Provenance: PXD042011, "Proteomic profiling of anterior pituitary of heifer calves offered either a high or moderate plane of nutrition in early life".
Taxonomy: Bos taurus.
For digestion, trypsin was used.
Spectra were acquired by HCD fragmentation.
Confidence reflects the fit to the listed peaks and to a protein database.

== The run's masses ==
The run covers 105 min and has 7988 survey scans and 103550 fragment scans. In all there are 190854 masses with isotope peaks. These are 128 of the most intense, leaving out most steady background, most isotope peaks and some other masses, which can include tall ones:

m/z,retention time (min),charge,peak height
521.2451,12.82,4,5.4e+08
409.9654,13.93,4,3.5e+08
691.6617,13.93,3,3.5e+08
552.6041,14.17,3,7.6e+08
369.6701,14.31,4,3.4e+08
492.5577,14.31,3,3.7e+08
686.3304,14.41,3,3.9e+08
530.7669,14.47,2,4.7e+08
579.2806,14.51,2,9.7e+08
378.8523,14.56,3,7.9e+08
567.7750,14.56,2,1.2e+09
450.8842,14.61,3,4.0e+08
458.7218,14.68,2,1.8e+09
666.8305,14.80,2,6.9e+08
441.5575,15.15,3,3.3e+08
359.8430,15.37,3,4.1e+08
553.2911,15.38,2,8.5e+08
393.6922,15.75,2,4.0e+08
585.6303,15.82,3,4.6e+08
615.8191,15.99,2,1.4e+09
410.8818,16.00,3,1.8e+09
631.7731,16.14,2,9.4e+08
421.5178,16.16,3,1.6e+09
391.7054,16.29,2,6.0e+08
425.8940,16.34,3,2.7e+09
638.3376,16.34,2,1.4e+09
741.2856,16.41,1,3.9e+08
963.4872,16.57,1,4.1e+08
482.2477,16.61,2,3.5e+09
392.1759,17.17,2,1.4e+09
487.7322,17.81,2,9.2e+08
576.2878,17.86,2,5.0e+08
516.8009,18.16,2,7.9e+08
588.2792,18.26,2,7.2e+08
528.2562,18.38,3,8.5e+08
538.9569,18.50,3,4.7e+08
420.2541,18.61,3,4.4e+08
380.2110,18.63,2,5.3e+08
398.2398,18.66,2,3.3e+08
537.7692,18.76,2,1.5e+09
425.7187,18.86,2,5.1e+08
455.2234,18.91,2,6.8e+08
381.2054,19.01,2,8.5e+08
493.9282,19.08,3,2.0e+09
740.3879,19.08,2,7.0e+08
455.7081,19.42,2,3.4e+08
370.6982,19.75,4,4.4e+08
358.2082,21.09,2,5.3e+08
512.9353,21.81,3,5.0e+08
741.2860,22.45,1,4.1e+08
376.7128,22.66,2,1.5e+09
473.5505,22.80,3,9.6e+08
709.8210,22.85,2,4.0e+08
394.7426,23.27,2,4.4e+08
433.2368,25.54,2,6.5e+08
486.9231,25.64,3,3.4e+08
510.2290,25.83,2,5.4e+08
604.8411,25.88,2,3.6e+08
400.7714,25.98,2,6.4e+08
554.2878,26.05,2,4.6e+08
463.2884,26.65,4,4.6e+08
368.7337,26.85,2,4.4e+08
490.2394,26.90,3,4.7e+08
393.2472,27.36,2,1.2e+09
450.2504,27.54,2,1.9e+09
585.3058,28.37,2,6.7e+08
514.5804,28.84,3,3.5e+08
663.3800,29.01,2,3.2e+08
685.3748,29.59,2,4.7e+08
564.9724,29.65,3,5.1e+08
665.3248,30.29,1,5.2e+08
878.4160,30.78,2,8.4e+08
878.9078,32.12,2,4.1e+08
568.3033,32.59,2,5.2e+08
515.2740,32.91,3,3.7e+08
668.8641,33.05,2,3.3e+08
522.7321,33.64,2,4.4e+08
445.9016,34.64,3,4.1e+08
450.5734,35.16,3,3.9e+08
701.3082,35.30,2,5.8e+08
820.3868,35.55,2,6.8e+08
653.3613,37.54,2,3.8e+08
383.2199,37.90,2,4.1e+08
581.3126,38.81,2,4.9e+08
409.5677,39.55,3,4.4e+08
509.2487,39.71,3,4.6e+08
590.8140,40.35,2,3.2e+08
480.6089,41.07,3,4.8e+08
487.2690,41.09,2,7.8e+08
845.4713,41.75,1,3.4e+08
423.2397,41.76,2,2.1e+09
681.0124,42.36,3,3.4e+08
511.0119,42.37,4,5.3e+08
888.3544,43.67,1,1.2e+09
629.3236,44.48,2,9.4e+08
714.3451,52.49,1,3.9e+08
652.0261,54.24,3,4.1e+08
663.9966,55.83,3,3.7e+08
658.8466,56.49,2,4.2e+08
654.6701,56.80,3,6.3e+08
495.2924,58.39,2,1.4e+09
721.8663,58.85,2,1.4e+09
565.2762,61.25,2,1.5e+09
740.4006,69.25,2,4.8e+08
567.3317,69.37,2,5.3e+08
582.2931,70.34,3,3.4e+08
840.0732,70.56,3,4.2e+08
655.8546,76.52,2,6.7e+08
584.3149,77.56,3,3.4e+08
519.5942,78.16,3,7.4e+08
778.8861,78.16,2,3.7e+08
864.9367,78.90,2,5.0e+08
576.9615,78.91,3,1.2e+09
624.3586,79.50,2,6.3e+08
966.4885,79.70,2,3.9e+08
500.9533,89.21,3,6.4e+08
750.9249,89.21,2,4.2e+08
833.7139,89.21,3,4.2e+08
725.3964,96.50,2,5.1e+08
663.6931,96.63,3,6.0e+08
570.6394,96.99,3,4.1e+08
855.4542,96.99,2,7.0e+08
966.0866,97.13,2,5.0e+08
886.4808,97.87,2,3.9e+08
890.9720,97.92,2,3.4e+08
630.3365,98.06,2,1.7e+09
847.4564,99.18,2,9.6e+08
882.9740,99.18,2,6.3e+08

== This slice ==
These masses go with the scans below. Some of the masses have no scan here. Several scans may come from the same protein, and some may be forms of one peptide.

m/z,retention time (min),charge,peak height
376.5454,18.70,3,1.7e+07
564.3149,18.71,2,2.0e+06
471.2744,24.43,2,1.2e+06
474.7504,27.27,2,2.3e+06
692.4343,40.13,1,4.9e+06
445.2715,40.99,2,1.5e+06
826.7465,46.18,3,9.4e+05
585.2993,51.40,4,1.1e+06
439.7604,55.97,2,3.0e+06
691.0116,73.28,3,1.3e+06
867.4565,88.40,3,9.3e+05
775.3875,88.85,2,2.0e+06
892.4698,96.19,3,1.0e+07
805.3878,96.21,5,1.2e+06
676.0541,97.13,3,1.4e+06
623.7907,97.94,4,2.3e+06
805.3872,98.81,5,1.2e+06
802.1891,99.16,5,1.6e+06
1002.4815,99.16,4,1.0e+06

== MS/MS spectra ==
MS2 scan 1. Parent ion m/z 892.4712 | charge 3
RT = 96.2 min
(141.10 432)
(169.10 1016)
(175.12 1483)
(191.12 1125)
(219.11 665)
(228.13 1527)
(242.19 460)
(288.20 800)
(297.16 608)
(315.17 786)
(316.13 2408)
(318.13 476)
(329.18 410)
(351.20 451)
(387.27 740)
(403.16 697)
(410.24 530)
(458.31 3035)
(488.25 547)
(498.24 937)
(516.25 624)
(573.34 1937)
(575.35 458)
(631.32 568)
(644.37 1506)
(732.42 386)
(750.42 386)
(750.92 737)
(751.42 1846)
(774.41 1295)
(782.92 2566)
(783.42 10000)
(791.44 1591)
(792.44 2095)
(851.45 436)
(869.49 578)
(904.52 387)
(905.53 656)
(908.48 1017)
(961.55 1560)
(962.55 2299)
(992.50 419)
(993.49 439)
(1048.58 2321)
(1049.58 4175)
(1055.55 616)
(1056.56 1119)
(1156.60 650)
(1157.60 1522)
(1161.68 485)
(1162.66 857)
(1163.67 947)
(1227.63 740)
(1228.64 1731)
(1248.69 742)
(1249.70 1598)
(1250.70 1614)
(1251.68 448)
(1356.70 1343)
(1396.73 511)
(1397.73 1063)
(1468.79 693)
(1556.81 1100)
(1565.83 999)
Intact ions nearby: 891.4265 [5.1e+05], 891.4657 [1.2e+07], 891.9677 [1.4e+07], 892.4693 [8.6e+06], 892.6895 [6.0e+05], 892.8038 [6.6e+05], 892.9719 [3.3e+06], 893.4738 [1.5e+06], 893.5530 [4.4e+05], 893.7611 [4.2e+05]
Fragment ions: 1356.70: b12-H2O; 1397.73: y13-NH3; 1055.55: b19-H2O 2+; 869.49: y8; 631.32: b11 2+; 732.42: y7
Peptide call: VIHDH[Carbamidomethyl]FGIVEGLMTTVHAITATQK (15%); alternatively VIH[Carbamidomethyl]DHFGIVEGLMTTVHAITATQK (15%)
From: Glyceraldehyde-3-phosphate dehydrogenase (GAPDH, P10096), if the peptide is right

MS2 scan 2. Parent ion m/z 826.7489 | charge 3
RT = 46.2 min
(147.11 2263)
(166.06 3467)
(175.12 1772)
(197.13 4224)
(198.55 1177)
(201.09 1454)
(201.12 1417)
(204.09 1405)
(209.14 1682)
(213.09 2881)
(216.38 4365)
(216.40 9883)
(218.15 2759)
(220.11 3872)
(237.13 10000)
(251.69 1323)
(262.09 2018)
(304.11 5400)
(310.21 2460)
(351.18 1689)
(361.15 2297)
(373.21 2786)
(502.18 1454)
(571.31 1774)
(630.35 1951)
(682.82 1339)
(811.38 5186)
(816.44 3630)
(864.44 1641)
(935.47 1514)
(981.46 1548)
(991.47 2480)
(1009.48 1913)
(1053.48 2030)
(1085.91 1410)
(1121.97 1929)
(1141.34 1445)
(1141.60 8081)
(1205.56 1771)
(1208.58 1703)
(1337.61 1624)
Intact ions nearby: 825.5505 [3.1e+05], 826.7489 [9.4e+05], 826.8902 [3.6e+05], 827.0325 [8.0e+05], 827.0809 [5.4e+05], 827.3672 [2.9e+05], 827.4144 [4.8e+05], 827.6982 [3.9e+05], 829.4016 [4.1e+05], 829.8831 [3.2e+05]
Fragment ions: 1141.60: y10; 811.38: b8; 197.13: b2; 816.44: y7; 373.21: y3; 991.47: b10-H2O; 310.21: b3; 147.11: y1; 630.35: y5; 1009.48: b10; 571.31: y10 2+; 1208.58: b12; 1337.61: b13; 502.18: int(PSSDD)
Peptide call: VPLPSSDDPTQAEPDISVEKPEK (90%)
From: PDZ domain-containing protein 8 (PDZD8, E1BPC2)

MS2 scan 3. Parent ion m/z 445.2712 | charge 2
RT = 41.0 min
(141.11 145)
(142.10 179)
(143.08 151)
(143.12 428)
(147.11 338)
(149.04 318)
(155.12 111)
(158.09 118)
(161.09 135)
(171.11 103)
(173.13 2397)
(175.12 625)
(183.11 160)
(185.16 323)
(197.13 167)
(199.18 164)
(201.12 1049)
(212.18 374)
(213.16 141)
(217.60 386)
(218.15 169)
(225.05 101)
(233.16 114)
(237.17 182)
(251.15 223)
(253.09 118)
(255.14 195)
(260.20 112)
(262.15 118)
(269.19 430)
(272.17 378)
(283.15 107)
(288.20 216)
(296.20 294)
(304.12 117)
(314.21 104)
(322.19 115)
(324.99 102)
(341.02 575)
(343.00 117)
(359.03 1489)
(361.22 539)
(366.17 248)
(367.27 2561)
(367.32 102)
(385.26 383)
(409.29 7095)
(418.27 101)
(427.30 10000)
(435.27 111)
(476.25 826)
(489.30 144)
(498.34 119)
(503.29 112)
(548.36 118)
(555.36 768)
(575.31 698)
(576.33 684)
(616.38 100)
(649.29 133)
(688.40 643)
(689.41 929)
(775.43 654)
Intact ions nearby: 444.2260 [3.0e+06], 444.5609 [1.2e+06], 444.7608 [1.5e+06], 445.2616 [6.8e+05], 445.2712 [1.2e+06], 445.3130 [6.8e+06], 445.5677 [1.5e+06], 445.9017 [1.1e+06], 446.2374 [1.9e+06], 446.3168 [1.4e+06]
Fragment ions: 173.13: a2; 201.12: b2; 689.41: y7; 576.33: y6; 147.11: y1; 296.20: b3-H2O; 218.15: y2; 183.11: b2-H2O; 489.30: y5; 314.21: b3; 418.27: y4
Peptide call: SLLSASLAK (99%)
From: PDZ domain-containing protein 8 (PDZD8, E1BPC2)
Probable second peptide in the scan: LSLVDVSR (2+), giving 175.12: y1; 262.15: y2; 361.22: y3; 476.25: y4; 575.31: y5; 688.40: y6; 775.43: y7

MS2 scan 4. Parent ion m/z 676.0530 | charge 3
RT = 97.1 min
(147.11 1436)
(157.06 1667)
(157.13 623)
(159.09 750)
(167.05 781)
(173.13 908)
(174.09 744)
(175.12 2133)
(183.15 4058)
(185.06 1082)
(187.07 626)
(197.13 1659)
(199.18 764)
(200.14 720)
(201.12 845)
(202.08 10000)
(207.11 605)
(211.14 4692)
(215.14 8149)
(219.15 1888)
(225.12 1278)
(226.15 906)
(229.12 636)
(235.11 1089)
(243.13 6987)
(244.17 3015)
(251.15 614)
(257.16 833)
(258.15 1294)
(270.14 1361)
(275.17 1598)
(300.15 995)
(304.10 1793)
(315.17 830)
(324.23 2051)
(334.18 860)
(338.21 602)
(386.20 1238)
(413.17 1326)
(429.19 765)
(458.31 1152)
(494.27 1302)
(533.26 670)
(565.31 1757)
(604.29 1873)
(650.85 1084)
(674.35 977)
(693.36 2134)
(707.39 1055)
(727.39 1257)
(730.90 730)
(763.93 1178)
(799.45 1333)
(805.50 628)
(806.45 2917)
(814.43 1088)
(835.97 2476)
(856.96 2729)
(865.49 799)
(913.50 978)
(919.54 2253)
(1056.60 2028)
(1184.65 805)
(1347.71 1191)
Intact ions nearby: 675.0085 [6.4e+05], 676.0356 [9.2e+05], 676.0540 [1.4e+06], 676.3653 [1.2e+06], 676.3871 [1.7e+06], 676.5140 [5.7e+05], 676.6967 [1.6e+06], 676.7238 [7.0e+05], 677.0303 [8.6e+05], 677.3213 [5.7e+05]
Fragment ions: 215.14: a2; 243.13: b2; 806.45: y7; 835.97: y14 2+; 919.54: y8; 693.36: y6; 175.12: y1; 324.23: int(LLP); 1056.60: y9; 565.31: y5; 494.27: y4; 225.12: b2-H2O; 1347.71: y11; 674.35: y11 2+; 257.16: y2-NH3; 1184.65: y10; 429.19: int(YQH); 730.90: y12 2+; 338.21: b3-H2O
Peptide call: ELLPLIYQHLLQAGYVR (99%)
From: Treacle ribosome biogenesis factor 1 (TCOF1, E1BHU1)

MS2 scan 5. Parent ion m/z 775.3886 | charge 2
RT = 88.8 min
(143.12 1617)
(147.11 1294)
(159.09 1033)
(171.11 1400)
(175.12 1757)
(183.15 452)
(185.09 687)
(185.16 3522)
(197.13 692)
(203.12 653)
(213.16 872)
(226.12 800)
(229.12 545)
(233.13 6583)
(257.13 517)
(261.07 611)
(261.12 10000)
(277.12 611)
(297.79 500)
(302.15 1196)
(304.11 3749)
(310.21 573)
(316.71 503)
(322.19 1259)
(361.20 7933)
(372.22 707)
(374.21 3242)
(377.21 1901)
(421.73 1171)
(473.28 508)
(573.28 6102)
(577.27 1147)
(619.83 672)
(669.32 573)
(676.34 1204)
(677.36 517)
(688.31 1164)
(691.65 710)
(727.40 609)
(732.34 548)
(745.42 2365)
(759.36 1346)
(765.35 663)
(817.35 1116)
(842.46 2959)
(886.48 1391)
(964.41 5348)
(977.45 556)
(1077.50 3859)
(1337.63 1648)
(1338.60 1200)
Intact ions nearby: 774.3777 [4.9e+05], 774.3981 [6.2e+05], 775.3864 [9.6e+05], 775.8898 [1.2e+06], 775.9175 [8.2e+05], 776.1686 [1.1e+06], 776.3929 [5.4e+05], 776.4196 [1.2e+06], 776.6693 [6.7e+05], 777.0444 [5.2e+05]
Fragment ions: 361.20: y2; 573.28: y4; 964.41: y7; 1077.50: y8; 185.16: a2; 374.21: int(LPY); 175.12: y1; 1337.63: y10; 688.31: y5; 817.35: y6; 159.09: imm(W); 213.16: b2; 765.35: int(PYIFED); 669.32: y10 2+; 310.21: b3; 473.28: b4
Peptide call: VLPYIFEDPDWR (99%)
From: HID1 domain containing (HID1, A0AAF6DLN3)

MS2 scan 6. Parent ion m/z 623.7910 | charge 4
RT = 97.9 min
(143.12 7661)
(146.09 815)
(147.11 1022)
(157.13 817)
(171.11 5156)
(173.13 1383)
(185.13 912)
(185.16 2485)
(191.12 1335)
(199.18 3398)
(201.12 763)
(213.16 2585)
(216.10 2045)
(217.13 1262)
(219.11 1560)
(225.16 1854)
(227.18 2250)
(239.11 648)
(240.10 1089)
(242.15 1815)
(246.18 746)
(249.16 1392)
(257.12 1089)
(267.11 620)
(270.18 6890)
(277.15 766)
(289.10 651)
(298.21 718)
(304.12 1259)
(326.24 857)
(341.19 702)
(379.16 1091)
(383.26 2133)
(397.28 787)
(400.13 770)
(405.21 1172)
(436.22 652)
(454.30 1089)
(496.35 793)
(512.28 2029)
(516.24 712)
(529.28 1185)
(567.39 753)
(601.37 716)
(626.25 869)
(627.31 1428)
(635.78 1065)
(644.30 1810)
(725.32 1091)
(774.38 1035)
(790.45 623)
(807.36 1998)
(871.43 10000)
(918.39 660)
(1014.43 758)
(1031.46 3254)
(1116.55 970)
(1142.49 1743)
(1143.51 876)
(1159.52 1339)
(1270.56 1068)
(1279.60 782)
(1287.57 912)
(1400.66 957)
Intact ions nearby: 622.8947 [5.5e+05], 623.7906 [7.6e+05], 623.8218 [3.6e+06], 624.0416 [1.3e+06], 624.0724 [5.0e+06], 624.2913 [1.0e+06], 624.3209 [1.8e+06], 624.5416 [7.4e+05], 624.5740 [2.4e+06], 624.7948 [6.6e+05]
Fragment ions: 807.36: y7; 644.30: y6; 217.13: a2; 529.28: y5; 147.11: y1; 1116.55: b9; 341.19: y3; 918.39: y8-NH3
Peptide call: PFIDLHYMVYMFQYDSTHGK (90%)
From: Glyceraldehyde-3-phosphate dehydrogenase (GAPDH, P10096)

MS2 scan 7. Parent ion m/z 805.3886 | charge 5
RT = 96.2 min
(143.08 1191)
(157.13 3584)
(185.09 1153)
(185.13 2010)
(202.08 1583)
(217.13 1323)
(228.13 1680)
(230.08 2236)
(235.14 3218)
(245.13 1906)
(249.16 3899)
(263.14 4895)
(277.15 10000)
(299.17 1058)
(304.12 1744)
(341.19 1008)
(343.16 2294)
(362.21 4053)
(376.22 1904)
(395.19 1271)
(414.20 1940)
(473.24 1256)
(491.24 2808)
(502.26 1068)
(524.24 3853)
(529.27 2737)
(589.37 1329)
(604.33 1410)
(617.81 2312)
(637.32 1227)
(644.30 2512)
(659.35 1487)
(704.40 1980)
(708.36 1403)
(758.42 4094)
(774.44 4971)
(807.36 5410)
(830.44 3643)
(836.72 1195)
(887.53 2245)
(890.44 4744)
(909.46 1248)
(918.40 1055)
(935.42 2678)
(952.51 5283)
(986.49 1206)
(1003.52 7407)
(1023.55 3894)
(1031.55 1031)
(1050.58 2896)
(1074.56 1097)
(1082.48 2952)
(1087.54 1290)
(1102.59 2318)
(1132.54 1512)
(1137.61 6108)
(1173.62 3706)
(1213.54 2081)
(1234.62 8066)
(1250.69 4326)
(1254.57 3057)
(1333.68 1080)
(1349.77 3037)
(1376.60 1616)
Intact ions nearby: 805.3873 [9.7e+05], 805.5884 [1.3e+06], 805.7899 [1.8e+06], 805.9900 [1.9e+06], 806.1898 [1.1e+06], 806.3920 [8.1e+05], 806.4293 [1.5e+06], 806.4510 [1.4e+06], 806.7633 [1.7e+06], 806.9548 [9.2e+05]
Against scan 6, the neutral mass is about 1530.77 Da heavier. Recurring here: scan 6's y3, y5, y6 and y7.
Fragment ions: 1003.52: b10; 807.36: y7; 890.44: b9; 1173.62: b12; 1254.57: y20 2+; 1082.48: y9; 529.27: y5; 935.42: y8; 644.30: y6; 1102.59: b11; 343.16: int(IND); 1213.54: y10; 414.20: int(AIND); 1376.60: y11; 473.24: int(DPFI); 986.49: b10-NH3; 836.72: y20 3+; 143.08: b2; 502.26: b10 2+; 299.17: int(AIN); 918.40: y8-NH3; 341.19: y3
Peptide call: AAFNSGKVDIVAINDPFIDLHYM[Oxidation]VYMFQYDSTHGK (90%)
From: Glyceraldehyde-3-phosphate dehydrogenase (GAPDH, P10096)

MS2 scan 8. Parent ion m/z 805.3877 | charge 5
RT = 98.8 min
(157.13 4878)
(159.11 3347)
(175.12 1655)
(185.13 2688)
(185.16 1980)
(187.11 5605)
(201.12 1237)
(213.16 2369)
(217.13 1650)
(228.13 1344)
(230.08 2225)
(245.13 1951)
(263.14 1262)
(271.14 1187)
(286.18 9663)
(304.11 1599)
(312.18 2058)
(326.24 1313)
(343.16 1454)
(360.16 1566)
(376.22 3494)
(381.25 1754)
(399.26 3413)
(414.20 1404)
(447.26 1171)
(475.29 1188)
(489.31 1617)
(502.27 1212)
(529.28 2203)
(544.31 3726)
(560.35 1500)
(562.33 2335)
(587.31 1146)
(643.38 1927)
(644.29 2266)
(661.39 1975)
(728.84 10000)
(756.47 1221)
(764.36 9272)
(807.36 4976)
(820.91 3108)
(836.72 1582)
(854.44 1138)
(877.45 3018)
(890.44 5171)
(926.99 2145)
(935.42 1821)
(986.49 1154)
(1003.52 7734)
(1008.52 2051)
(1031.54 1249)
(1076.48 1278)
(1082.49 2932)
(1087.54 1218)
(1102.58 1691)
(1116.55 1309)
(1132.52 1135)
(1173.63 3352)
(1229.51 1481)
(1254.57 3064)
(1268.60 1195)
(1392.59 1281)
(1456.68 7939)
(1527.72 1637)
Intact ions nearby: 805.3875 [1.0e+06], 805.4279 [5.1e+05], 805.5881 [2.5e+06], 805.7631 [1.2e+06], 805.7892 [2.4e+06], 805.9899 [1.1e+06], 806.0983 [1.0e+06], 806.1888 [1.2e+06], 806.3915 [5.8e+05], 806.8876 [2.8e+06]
Same precursor as scan 7, but 3 min later. A modification may sit on another residue here, which would move the fragments between the two sites. Shared peaks include that scan's b12, y5, y6, y7, y8, y9, y20 2+ and y20 3+.
Fragment ions: 1003.52: b10; 187.11: y2-NH3; 890.44: b9; 807.36: y7; 1173.63: b12; 1254.57: y20 2+; 1082.49: y9; 644.29: y6; 529.28: y5; 935.42: y8; 1102.58: b11; 836.72: y20 3+; 360.16: int(DPF); 1229.51: y10; 414.20: int(AIND); 1116.55: y28 3+; 1392.59: y11; 502.27: b10 2+; 986.49: b10-NH3; 587.31: b12 2+; 1132.52: y18 2+
Peptide call: AAFNSGKVDIVAINDPFIDLHYMVYM[Oxidation]FQYDSTHGK (85%)
From: Glyceraldehyde-3-phosphate dehydrogenase (GAPDH, P10096)
Probable second peptide in the scan: SVVLYVILAPFDNEQSDLVHR (3+), giving 175.12: y1; 286.18: b3; 312.18: y2; 399.26: b4; 562.33: b5; 661.39: b6; 1456.68: y12; 1527.72: y13

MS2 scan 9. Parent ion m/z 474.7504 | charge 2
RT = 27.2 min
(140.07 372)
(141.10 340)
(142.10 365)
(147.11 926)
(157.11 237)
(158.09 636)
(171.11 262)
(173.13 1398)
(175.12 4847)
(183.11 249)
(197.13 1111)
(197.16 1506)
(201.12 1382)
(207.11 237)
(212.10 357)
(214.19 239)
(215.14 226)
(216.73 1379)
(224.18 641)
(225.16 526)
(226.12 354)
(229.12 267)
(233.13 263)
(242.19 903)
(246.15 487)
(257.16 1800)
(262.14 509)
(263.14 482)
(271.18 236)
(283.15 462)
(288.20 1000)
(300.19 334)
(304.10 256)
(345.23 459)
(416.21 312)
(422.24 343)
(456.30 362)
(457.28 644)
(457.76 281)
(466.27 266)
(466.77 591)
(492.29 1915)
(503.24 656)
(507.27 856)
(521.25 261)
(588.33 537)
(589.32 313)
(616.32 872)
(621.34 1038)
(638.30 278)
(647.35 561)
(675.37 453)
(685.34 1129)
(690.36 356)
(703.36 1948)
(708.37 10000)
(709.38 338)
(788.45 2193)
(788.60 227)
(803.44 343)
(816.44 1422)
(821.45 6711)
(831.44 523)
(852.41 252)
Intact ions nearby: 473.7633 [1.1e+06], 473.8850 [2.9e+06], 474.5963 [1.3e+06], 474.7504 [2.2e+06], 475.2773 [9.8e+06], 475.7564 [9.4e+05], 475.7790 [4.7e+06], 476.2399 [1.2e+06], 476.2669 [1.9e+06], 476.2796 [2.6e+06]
Fragment ions: 788.45: a7; 703.36: b6; 816.44: b7; 685.34: b6-H2O; 616.32: b5; 503.24: b4; 588.33: a5; 246.15: y2; 675.37: a6; 416.21: b3; 229.12: y2-NH3
Peptide call: RMQSLSLN (75%)
From: PDGFA associated protein 1 (PDAP1, A0AAA9TKV8), if the peptide is right

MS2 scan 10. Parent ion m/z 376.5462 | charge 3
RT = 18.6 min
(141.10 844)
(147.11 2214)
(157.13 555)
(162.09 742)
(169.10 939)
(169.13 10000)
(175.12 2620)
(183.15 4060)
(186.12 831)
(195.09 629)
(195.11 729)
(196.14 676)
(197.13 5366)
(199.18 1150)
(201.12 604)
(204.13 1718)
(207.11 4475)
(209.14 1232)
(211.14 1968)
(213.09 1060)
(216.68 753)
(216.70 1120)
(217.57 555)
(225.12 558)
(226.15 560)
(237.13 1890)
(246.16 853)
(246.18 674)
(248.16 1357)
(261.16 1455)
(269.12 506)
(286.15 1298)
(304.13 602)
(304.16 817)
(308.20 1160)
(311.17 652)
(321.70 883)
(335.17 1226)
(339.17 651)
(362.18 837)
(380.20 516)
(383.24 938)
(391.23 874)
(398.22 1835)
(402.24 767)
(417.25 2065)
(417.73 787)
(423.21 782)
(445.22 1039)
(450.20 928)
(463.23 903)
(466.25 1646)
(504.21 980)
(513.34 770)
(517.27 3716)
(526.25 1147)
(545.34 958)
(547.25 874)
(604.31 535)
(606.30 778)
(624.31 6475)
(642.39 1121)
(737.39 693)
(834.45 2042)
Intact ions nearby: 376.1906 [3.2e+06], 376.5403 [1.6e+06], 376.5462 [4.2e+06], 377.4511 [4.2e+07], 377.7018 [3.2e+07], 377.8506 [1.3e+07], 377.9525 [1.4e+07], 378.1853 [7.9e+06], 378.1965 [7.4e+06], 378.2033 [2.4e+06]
Fragment ions: 169.13: a2; 197.13: b2; 175.12: y1; 834.45: y7; 466.25: y8 2+; 308.20: int(PPL); 417.73: y7 2+; 311.17: y8 3+
Peptide call: VPPLC[Carbamidomethyl]SSIVR (90%)
From: DNA damage-binding protein 2 (DDB2, Q0VBY8)

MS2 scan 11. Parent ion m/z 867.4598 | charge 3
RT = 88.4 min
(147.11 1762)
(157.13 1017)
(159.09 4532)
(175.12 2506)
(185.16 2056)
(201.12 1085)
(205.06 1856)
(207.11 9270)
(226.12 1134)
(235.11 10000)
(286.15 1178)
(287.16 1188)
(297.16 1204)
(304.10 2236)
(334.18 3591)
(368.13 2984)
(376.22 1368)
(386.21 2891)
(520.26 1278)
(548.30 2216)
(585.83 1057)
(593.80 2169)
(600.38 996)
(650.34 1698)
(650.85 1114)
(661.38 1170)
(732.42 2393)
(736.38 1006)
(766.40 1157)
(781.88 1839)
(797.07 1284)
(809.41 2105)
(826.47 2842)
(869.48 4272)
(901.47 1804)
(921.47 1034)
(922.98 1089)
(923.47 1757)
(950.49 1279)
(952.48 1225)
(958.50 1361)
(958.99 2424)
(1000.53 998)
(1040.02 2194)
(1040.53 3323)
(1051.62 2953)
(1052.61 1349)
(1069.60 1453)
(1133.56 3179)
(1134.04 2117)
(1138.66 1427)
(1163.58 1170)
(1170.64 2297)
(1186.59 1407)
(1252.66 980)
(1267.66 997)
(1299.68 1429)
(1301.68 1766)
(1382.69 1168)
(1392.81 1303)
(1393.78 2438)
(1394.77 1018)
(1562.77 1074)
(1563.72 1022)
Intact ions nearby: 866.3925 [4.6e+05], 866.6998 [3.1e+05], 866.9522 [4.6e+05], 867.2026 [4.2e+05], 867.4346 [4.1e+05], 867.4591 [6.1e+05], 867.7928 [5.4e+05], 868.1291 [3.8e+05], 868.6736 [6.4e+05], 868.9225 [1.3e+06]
Fragment ions: 869.48: y8; 732.42: y7; 1170.64: y11; 548.30: y5; 593.80: b11 2+; 185.16: a2; 901.47: b8; 1301.68: y12; 147.11: y1; 650.34: b12 2+; 1069.60: y10; 1299.68: b12; 1186.59: b11; 376.22: y3; 661.38: y6; 1163.58: b22 2+; 766.40: b14 2+; 585.83: y11 2+; 1000.53: b9
Peptide call: VIHD[Dehydrated]HFGIVEGLMTTVHAITATQK (75%)
From: Glyceraldehyde-3-phosphate dehydrogenase (GAPDH, P10096), if the peptide is right

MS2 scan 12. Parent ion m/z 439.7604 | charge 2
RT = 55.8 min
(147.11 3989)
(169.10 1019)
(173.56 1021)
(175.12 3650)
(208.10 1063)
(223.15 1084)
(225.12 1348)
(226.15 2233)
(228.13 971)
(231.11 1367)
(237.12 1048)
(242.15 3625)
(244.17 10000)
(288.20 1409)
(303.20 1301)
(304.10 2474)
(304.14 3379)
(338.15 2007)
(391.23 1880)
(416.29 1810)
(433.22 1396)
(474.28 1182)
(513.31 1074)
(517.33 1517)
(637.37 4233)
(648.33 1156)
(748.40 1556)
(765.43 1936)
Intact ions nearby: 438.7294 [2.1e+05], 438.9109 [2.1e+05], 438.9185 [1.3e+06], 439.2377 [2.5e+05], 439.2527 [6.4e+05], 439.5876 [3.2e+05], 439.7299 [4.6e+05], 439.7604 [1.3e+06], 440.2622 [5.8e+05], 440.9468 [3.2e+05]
Fragment ions: 244.17: y2; 637.37: y5; 147.11: y1; 242.15: b2; 226.15: y2-H2O; 765.43: y6; 391.23: y3; 748.40: y6-NH3; 225.12: b2-NH3; 228.13: int(QV)
Peptide call: IQVFFPK (99%)
From: Treacle ribosome biogenesis factor 1 (TCOF1, E1BHU1)

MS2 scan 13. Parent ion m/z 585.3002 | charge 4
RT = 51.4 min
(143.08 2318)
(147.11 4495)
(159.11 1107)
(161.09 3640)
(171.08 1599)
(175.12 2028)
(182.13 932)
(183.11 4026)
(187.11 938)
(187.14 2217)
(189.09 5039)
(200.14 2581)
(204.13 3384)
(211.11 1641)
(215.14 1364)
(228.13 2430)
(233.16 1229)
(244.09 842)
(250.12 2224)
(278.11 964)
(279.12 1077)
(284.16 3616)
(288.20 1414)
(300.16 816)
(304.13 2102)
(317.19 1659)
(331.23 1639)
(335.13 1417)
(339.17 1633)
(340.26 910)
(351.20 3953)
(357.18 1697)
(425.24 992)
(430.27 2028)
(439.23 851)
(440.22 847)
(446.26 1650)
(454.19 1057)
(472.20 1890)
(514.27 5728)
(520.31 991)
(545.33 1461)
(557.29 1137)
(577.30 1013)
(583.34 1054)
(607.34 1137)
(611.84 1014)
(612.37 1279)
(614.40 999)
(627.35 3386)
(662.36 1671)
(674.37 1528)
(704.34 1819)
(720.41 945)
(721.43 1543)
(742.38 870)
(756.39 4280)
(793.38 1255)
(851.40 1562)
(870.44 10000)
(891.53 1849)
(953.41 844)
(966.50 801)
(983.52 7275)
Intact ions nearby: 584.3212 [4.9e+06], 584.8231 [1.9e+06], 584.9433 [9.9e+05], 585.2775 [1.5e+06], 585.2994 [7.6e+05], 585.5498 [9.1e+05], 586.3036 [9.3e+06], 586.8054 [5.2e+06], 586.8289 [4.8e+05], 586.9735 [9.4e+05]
Fragment ions: 175.12: y1; 430.27: y4; 704.34: b6; 662.36: y12 2+; 317.19: y3; 851.40: b7; 233.16: a2; 611.84: y11 2+; 614.40: y6
Peptide call: LFDRGDFYTAHREDALLAAR picked at isotope +1 (90%)
From: DNA mismatch repair protein Msh2 (MSH2, Q3MHE4)

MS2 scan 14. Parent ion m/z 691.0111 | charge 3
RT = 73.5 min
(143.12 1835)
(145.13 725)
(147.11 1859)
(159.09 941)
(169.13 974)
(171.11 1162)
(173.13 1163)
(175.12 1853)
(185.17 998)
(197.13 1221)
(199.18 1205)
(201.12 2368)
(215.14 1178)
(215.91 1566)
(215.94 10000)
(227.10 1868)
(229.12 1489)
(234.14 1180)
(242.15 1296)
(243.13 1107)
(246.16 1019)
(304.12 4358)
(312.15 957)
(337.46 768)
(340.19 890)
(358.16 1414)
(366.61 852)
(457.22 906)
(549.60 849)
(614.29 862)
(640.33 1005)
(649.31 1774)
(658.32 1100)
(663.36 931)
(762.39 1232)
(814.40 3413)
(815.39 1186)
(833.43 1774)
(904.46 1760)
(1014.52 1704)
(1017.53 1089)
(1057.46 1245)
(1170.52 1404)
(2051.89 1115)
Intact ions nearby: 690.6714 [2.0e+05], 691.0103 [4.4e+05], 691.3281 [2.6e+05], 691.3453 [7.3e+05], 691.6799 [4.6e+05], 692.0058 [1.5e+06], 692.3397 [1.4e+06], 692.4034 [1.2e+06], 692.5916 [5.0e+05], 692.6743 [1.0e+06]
Fragment ions: 814.40: y7; 147.11: y1; 1014.52: y9; 242.15: b3; 234.14: y2; 614.29: y5
Peptide call: AGIEDIESLESLSLDQHSK (90%)
From: PDZ domain-containing protein 8 (PDZD8, E1BPC2)

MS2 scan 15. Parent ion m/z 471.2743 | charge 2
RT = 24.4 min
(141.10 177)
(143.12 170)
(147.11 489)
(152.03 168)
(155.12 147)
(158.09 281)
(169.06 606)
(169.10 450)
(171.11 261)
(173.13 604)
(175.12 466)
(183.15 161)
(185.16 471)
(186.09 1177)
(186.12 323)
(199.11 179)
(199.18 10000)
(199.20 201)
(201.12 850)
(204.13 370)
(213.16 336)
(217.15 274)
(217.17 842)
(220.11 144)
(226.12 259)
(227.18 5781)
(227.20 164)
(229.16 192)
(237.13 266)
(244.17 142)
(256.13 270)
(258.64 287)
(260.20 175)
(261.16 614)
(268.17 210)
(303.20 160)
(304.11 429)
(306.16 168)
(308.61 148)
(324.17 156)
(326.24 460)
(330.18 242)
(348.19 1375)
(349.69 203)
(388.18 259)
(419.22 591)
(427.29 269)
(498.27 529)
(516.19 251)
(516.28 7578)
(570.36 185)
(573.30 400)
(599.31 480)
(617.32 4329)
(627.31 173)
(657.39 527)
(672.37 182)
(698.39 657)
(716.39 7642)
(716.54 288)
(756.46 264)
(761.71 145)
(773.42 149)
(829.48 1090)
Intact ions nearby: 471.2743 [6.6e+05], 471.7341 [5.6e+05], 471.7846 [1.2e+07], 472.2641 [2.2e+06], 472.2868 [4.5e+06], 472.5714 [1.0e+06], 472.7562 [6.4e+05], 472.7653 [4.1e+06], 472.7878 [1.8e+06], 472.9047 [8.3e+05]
Fragment ions: 186.09: b2; 169.06: b2-NH3; 657.39: y7; 147.11: y1; 204.13: y2; 186.12: y2-H2O; 158.09: a2; 756.46: y8; 570.36: y6; 303.20: y3
Peptide call: GQVSVPAVGK (90%)
From: Treacle ribosome biogenesis factor 1 (TCOF1, E1BHU1)

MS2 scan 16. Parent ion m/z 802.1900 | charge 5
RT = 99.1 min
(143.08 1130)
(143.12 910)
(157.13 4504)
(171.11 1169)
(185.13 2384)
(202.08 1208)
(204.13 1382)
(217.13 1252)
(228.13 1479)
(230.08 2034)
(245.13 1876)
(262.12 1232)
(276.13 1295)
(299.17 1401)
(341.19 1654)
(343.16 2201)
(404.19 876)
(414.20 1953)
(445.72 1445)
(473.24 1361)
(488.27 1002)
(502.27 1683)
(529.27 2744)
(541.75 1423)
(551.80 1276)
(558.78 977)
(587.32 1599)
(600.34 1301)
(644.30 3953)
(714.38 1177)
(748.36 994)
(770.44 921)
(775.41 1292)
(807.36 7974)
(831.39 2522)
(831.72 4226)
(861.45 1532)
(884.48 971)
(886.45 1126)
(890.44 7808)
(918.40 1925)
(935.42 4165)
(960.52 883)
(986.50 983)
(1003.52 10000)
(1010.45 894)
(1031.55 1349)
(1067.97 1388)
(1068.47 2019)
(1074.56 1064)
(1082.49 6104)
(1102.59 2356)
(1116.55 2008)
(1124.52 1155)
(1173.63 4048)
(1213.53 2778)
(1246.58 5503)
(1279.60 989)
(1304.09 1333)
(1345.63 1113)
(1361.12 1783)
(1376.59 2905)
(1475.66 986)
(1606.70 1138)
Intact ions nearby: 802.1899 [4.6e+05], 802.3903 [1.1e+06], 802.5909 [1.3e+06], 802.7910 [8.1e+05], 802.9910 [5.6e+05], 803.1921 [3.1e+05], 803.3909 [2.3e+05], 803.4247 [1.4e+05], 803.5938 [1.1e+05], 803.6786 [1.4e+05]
Compared with scan 8, this peptide measures about 15.99 Da lighter. The peaks in common include that scan's b11, b12, b12 2+, y5, y6, y7, y8 and y9. Shifted by that mass, divided by the ion's charge: that scan's y10 to 1213.53, y11 to 1376.59, y18 2+ to 1124.52, y20 2+ to 1246.58, y20 3+ to 831.39.
Fragment ions: 1003.52: b10; 807.36: y7; 890.44: b9; 1082.49: y9; 1246.58: y20 2+; 157.13: int(AI-CO); 831.72: y20 3+ M+1; 935.42: y8; 1173.63: b12; 644.30: y6; 1376.59: y11; 1213.53: y10; 529.27: y5; 831.39: y20 3+; 185.13: int(AI); 1102.59: b11; 343.16: int(IND); 230.08: int(ND); 1068.47: y17 2+ M+1; 414.20: int(AIND); 918.40: y8-NH3; 245.13: int(PF); 1361.12: y22 2+; 502.27: b10 2+; 341.19: y3; 587.32: b12 2+; 228.13: int(IN); 445.72: b9 2+; 541.75: y9 2+; 299.17: int(AIN); 1067.97: y17 2+; 204.13: y2; 473.24: int(DPFI); 1304.09: y21 2+; 276.13: int(FQ); 775.41: b8; 551.80: b11 2+; 217.13: int(PF-CO); 262.12: int(FN); 202.08: int(NS); 171.11: int(VA); 1124.52: y18 2+; 1606.70: y13; 143.08: b2; 1475.66: y12; 986.50: b10-NH3; 143.12: int(VA-CO); 1010.45: y16 2+; 404.19: b4
Peptide call: AAFNSGKVDIVAINDPFIDLHYMVYMFQYDSTHGK (99%)
From: Glyceraldehyde-3-phosphate dehydrogenase (GAPDH, P10096)

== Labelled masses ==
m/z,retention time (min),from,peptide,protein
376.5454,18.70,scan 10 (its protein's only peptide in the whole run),VPPLC[Carbamidomethyl]SSIVR,DDB2 (rests on one peptide)
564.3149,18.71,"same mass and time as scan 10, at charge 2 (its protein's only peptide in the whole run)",VPPLC[Carbamidomethyl]SSIVR,DDB2 (rests on one peptide)
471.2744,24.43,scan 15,GQVSVPAVGK,TCOF1
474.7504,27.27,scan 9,RMQSLSLN (uncertain),"PDAP1, if the peptide is right"
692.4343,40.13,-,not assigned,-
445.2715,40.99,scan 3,SLLSASLAK,PDZD8
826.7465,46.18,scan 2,VPLPSSDDPTQAEPDISVEKPEK,PDZD8
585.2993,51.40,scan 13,LFDRGDFYTAHREDALLAAR picked at isotope +1,MSH2
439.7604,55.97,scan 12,IQVFFPK,TCOF1
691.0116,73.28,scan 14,AGIEDIESLESLSLDQHSK,PDZD8
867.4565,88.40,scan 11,VIHD[Dehydrated]HFGIVEGLMTTVHAITATQK (uncertain),"GAPDH, if the peptide is right"
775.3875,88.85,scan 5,VLPYIFEDPDWR,HID1
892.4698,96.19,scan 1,VIHDH[Carbamidomethyl]FGIVEGLMTTVHAITATQK (only a guess),"GAPDH, if the peptide is right"
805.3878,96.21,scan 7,AAFNSGKVDIVAINDPFIDLHYM[Oxidation]VYMFQYDSTHGK,GAPDH
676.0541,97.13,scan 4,ELLPLIYQHLLQAGYVR,TCOF1
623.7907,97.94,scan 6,PFIDLHYMVYMFQYDSTHGK,GAPDH
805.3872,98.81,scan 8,AAFNSGKVDIVAINDPFIDLHYMVYM[Oxidation]FQYDSTHGK,GAPDH
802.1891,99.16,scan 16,AAFNSGKVDIVAINDPFIDLHYMVYMFQYDSTHGK,GAPDH
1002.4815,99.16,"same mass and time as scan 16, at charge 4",AAFNSGKVDIVAINDPFIDLHYMVYMFQYDSTHGK,GAPDH

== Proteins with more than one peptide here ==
- Scans 2, 3 and 14: 3 peptides of PDZ domain-containing protein 8 (PDZD8, E1BPC2). These scans cover residues 600-622, 1071-1079 and 1096-1114 of its 1154 residues.
- Scans 4, 12 and 15: 3 peptides of Treacle ribosome biogenesis factor 1 (TCOF1, E1BHU1). These scans cover residues 9-25, 375-381 and 777-786 of its 1458 residues.
- Scans 6, 7, 8 and 16: 2 peptides of Glyceraldehyde-3-phosphate dehydrogenase (GAPDH, P10096). These scans cover residues 19-53 of its 333 residues. Scans 1 and 11 may belong here too.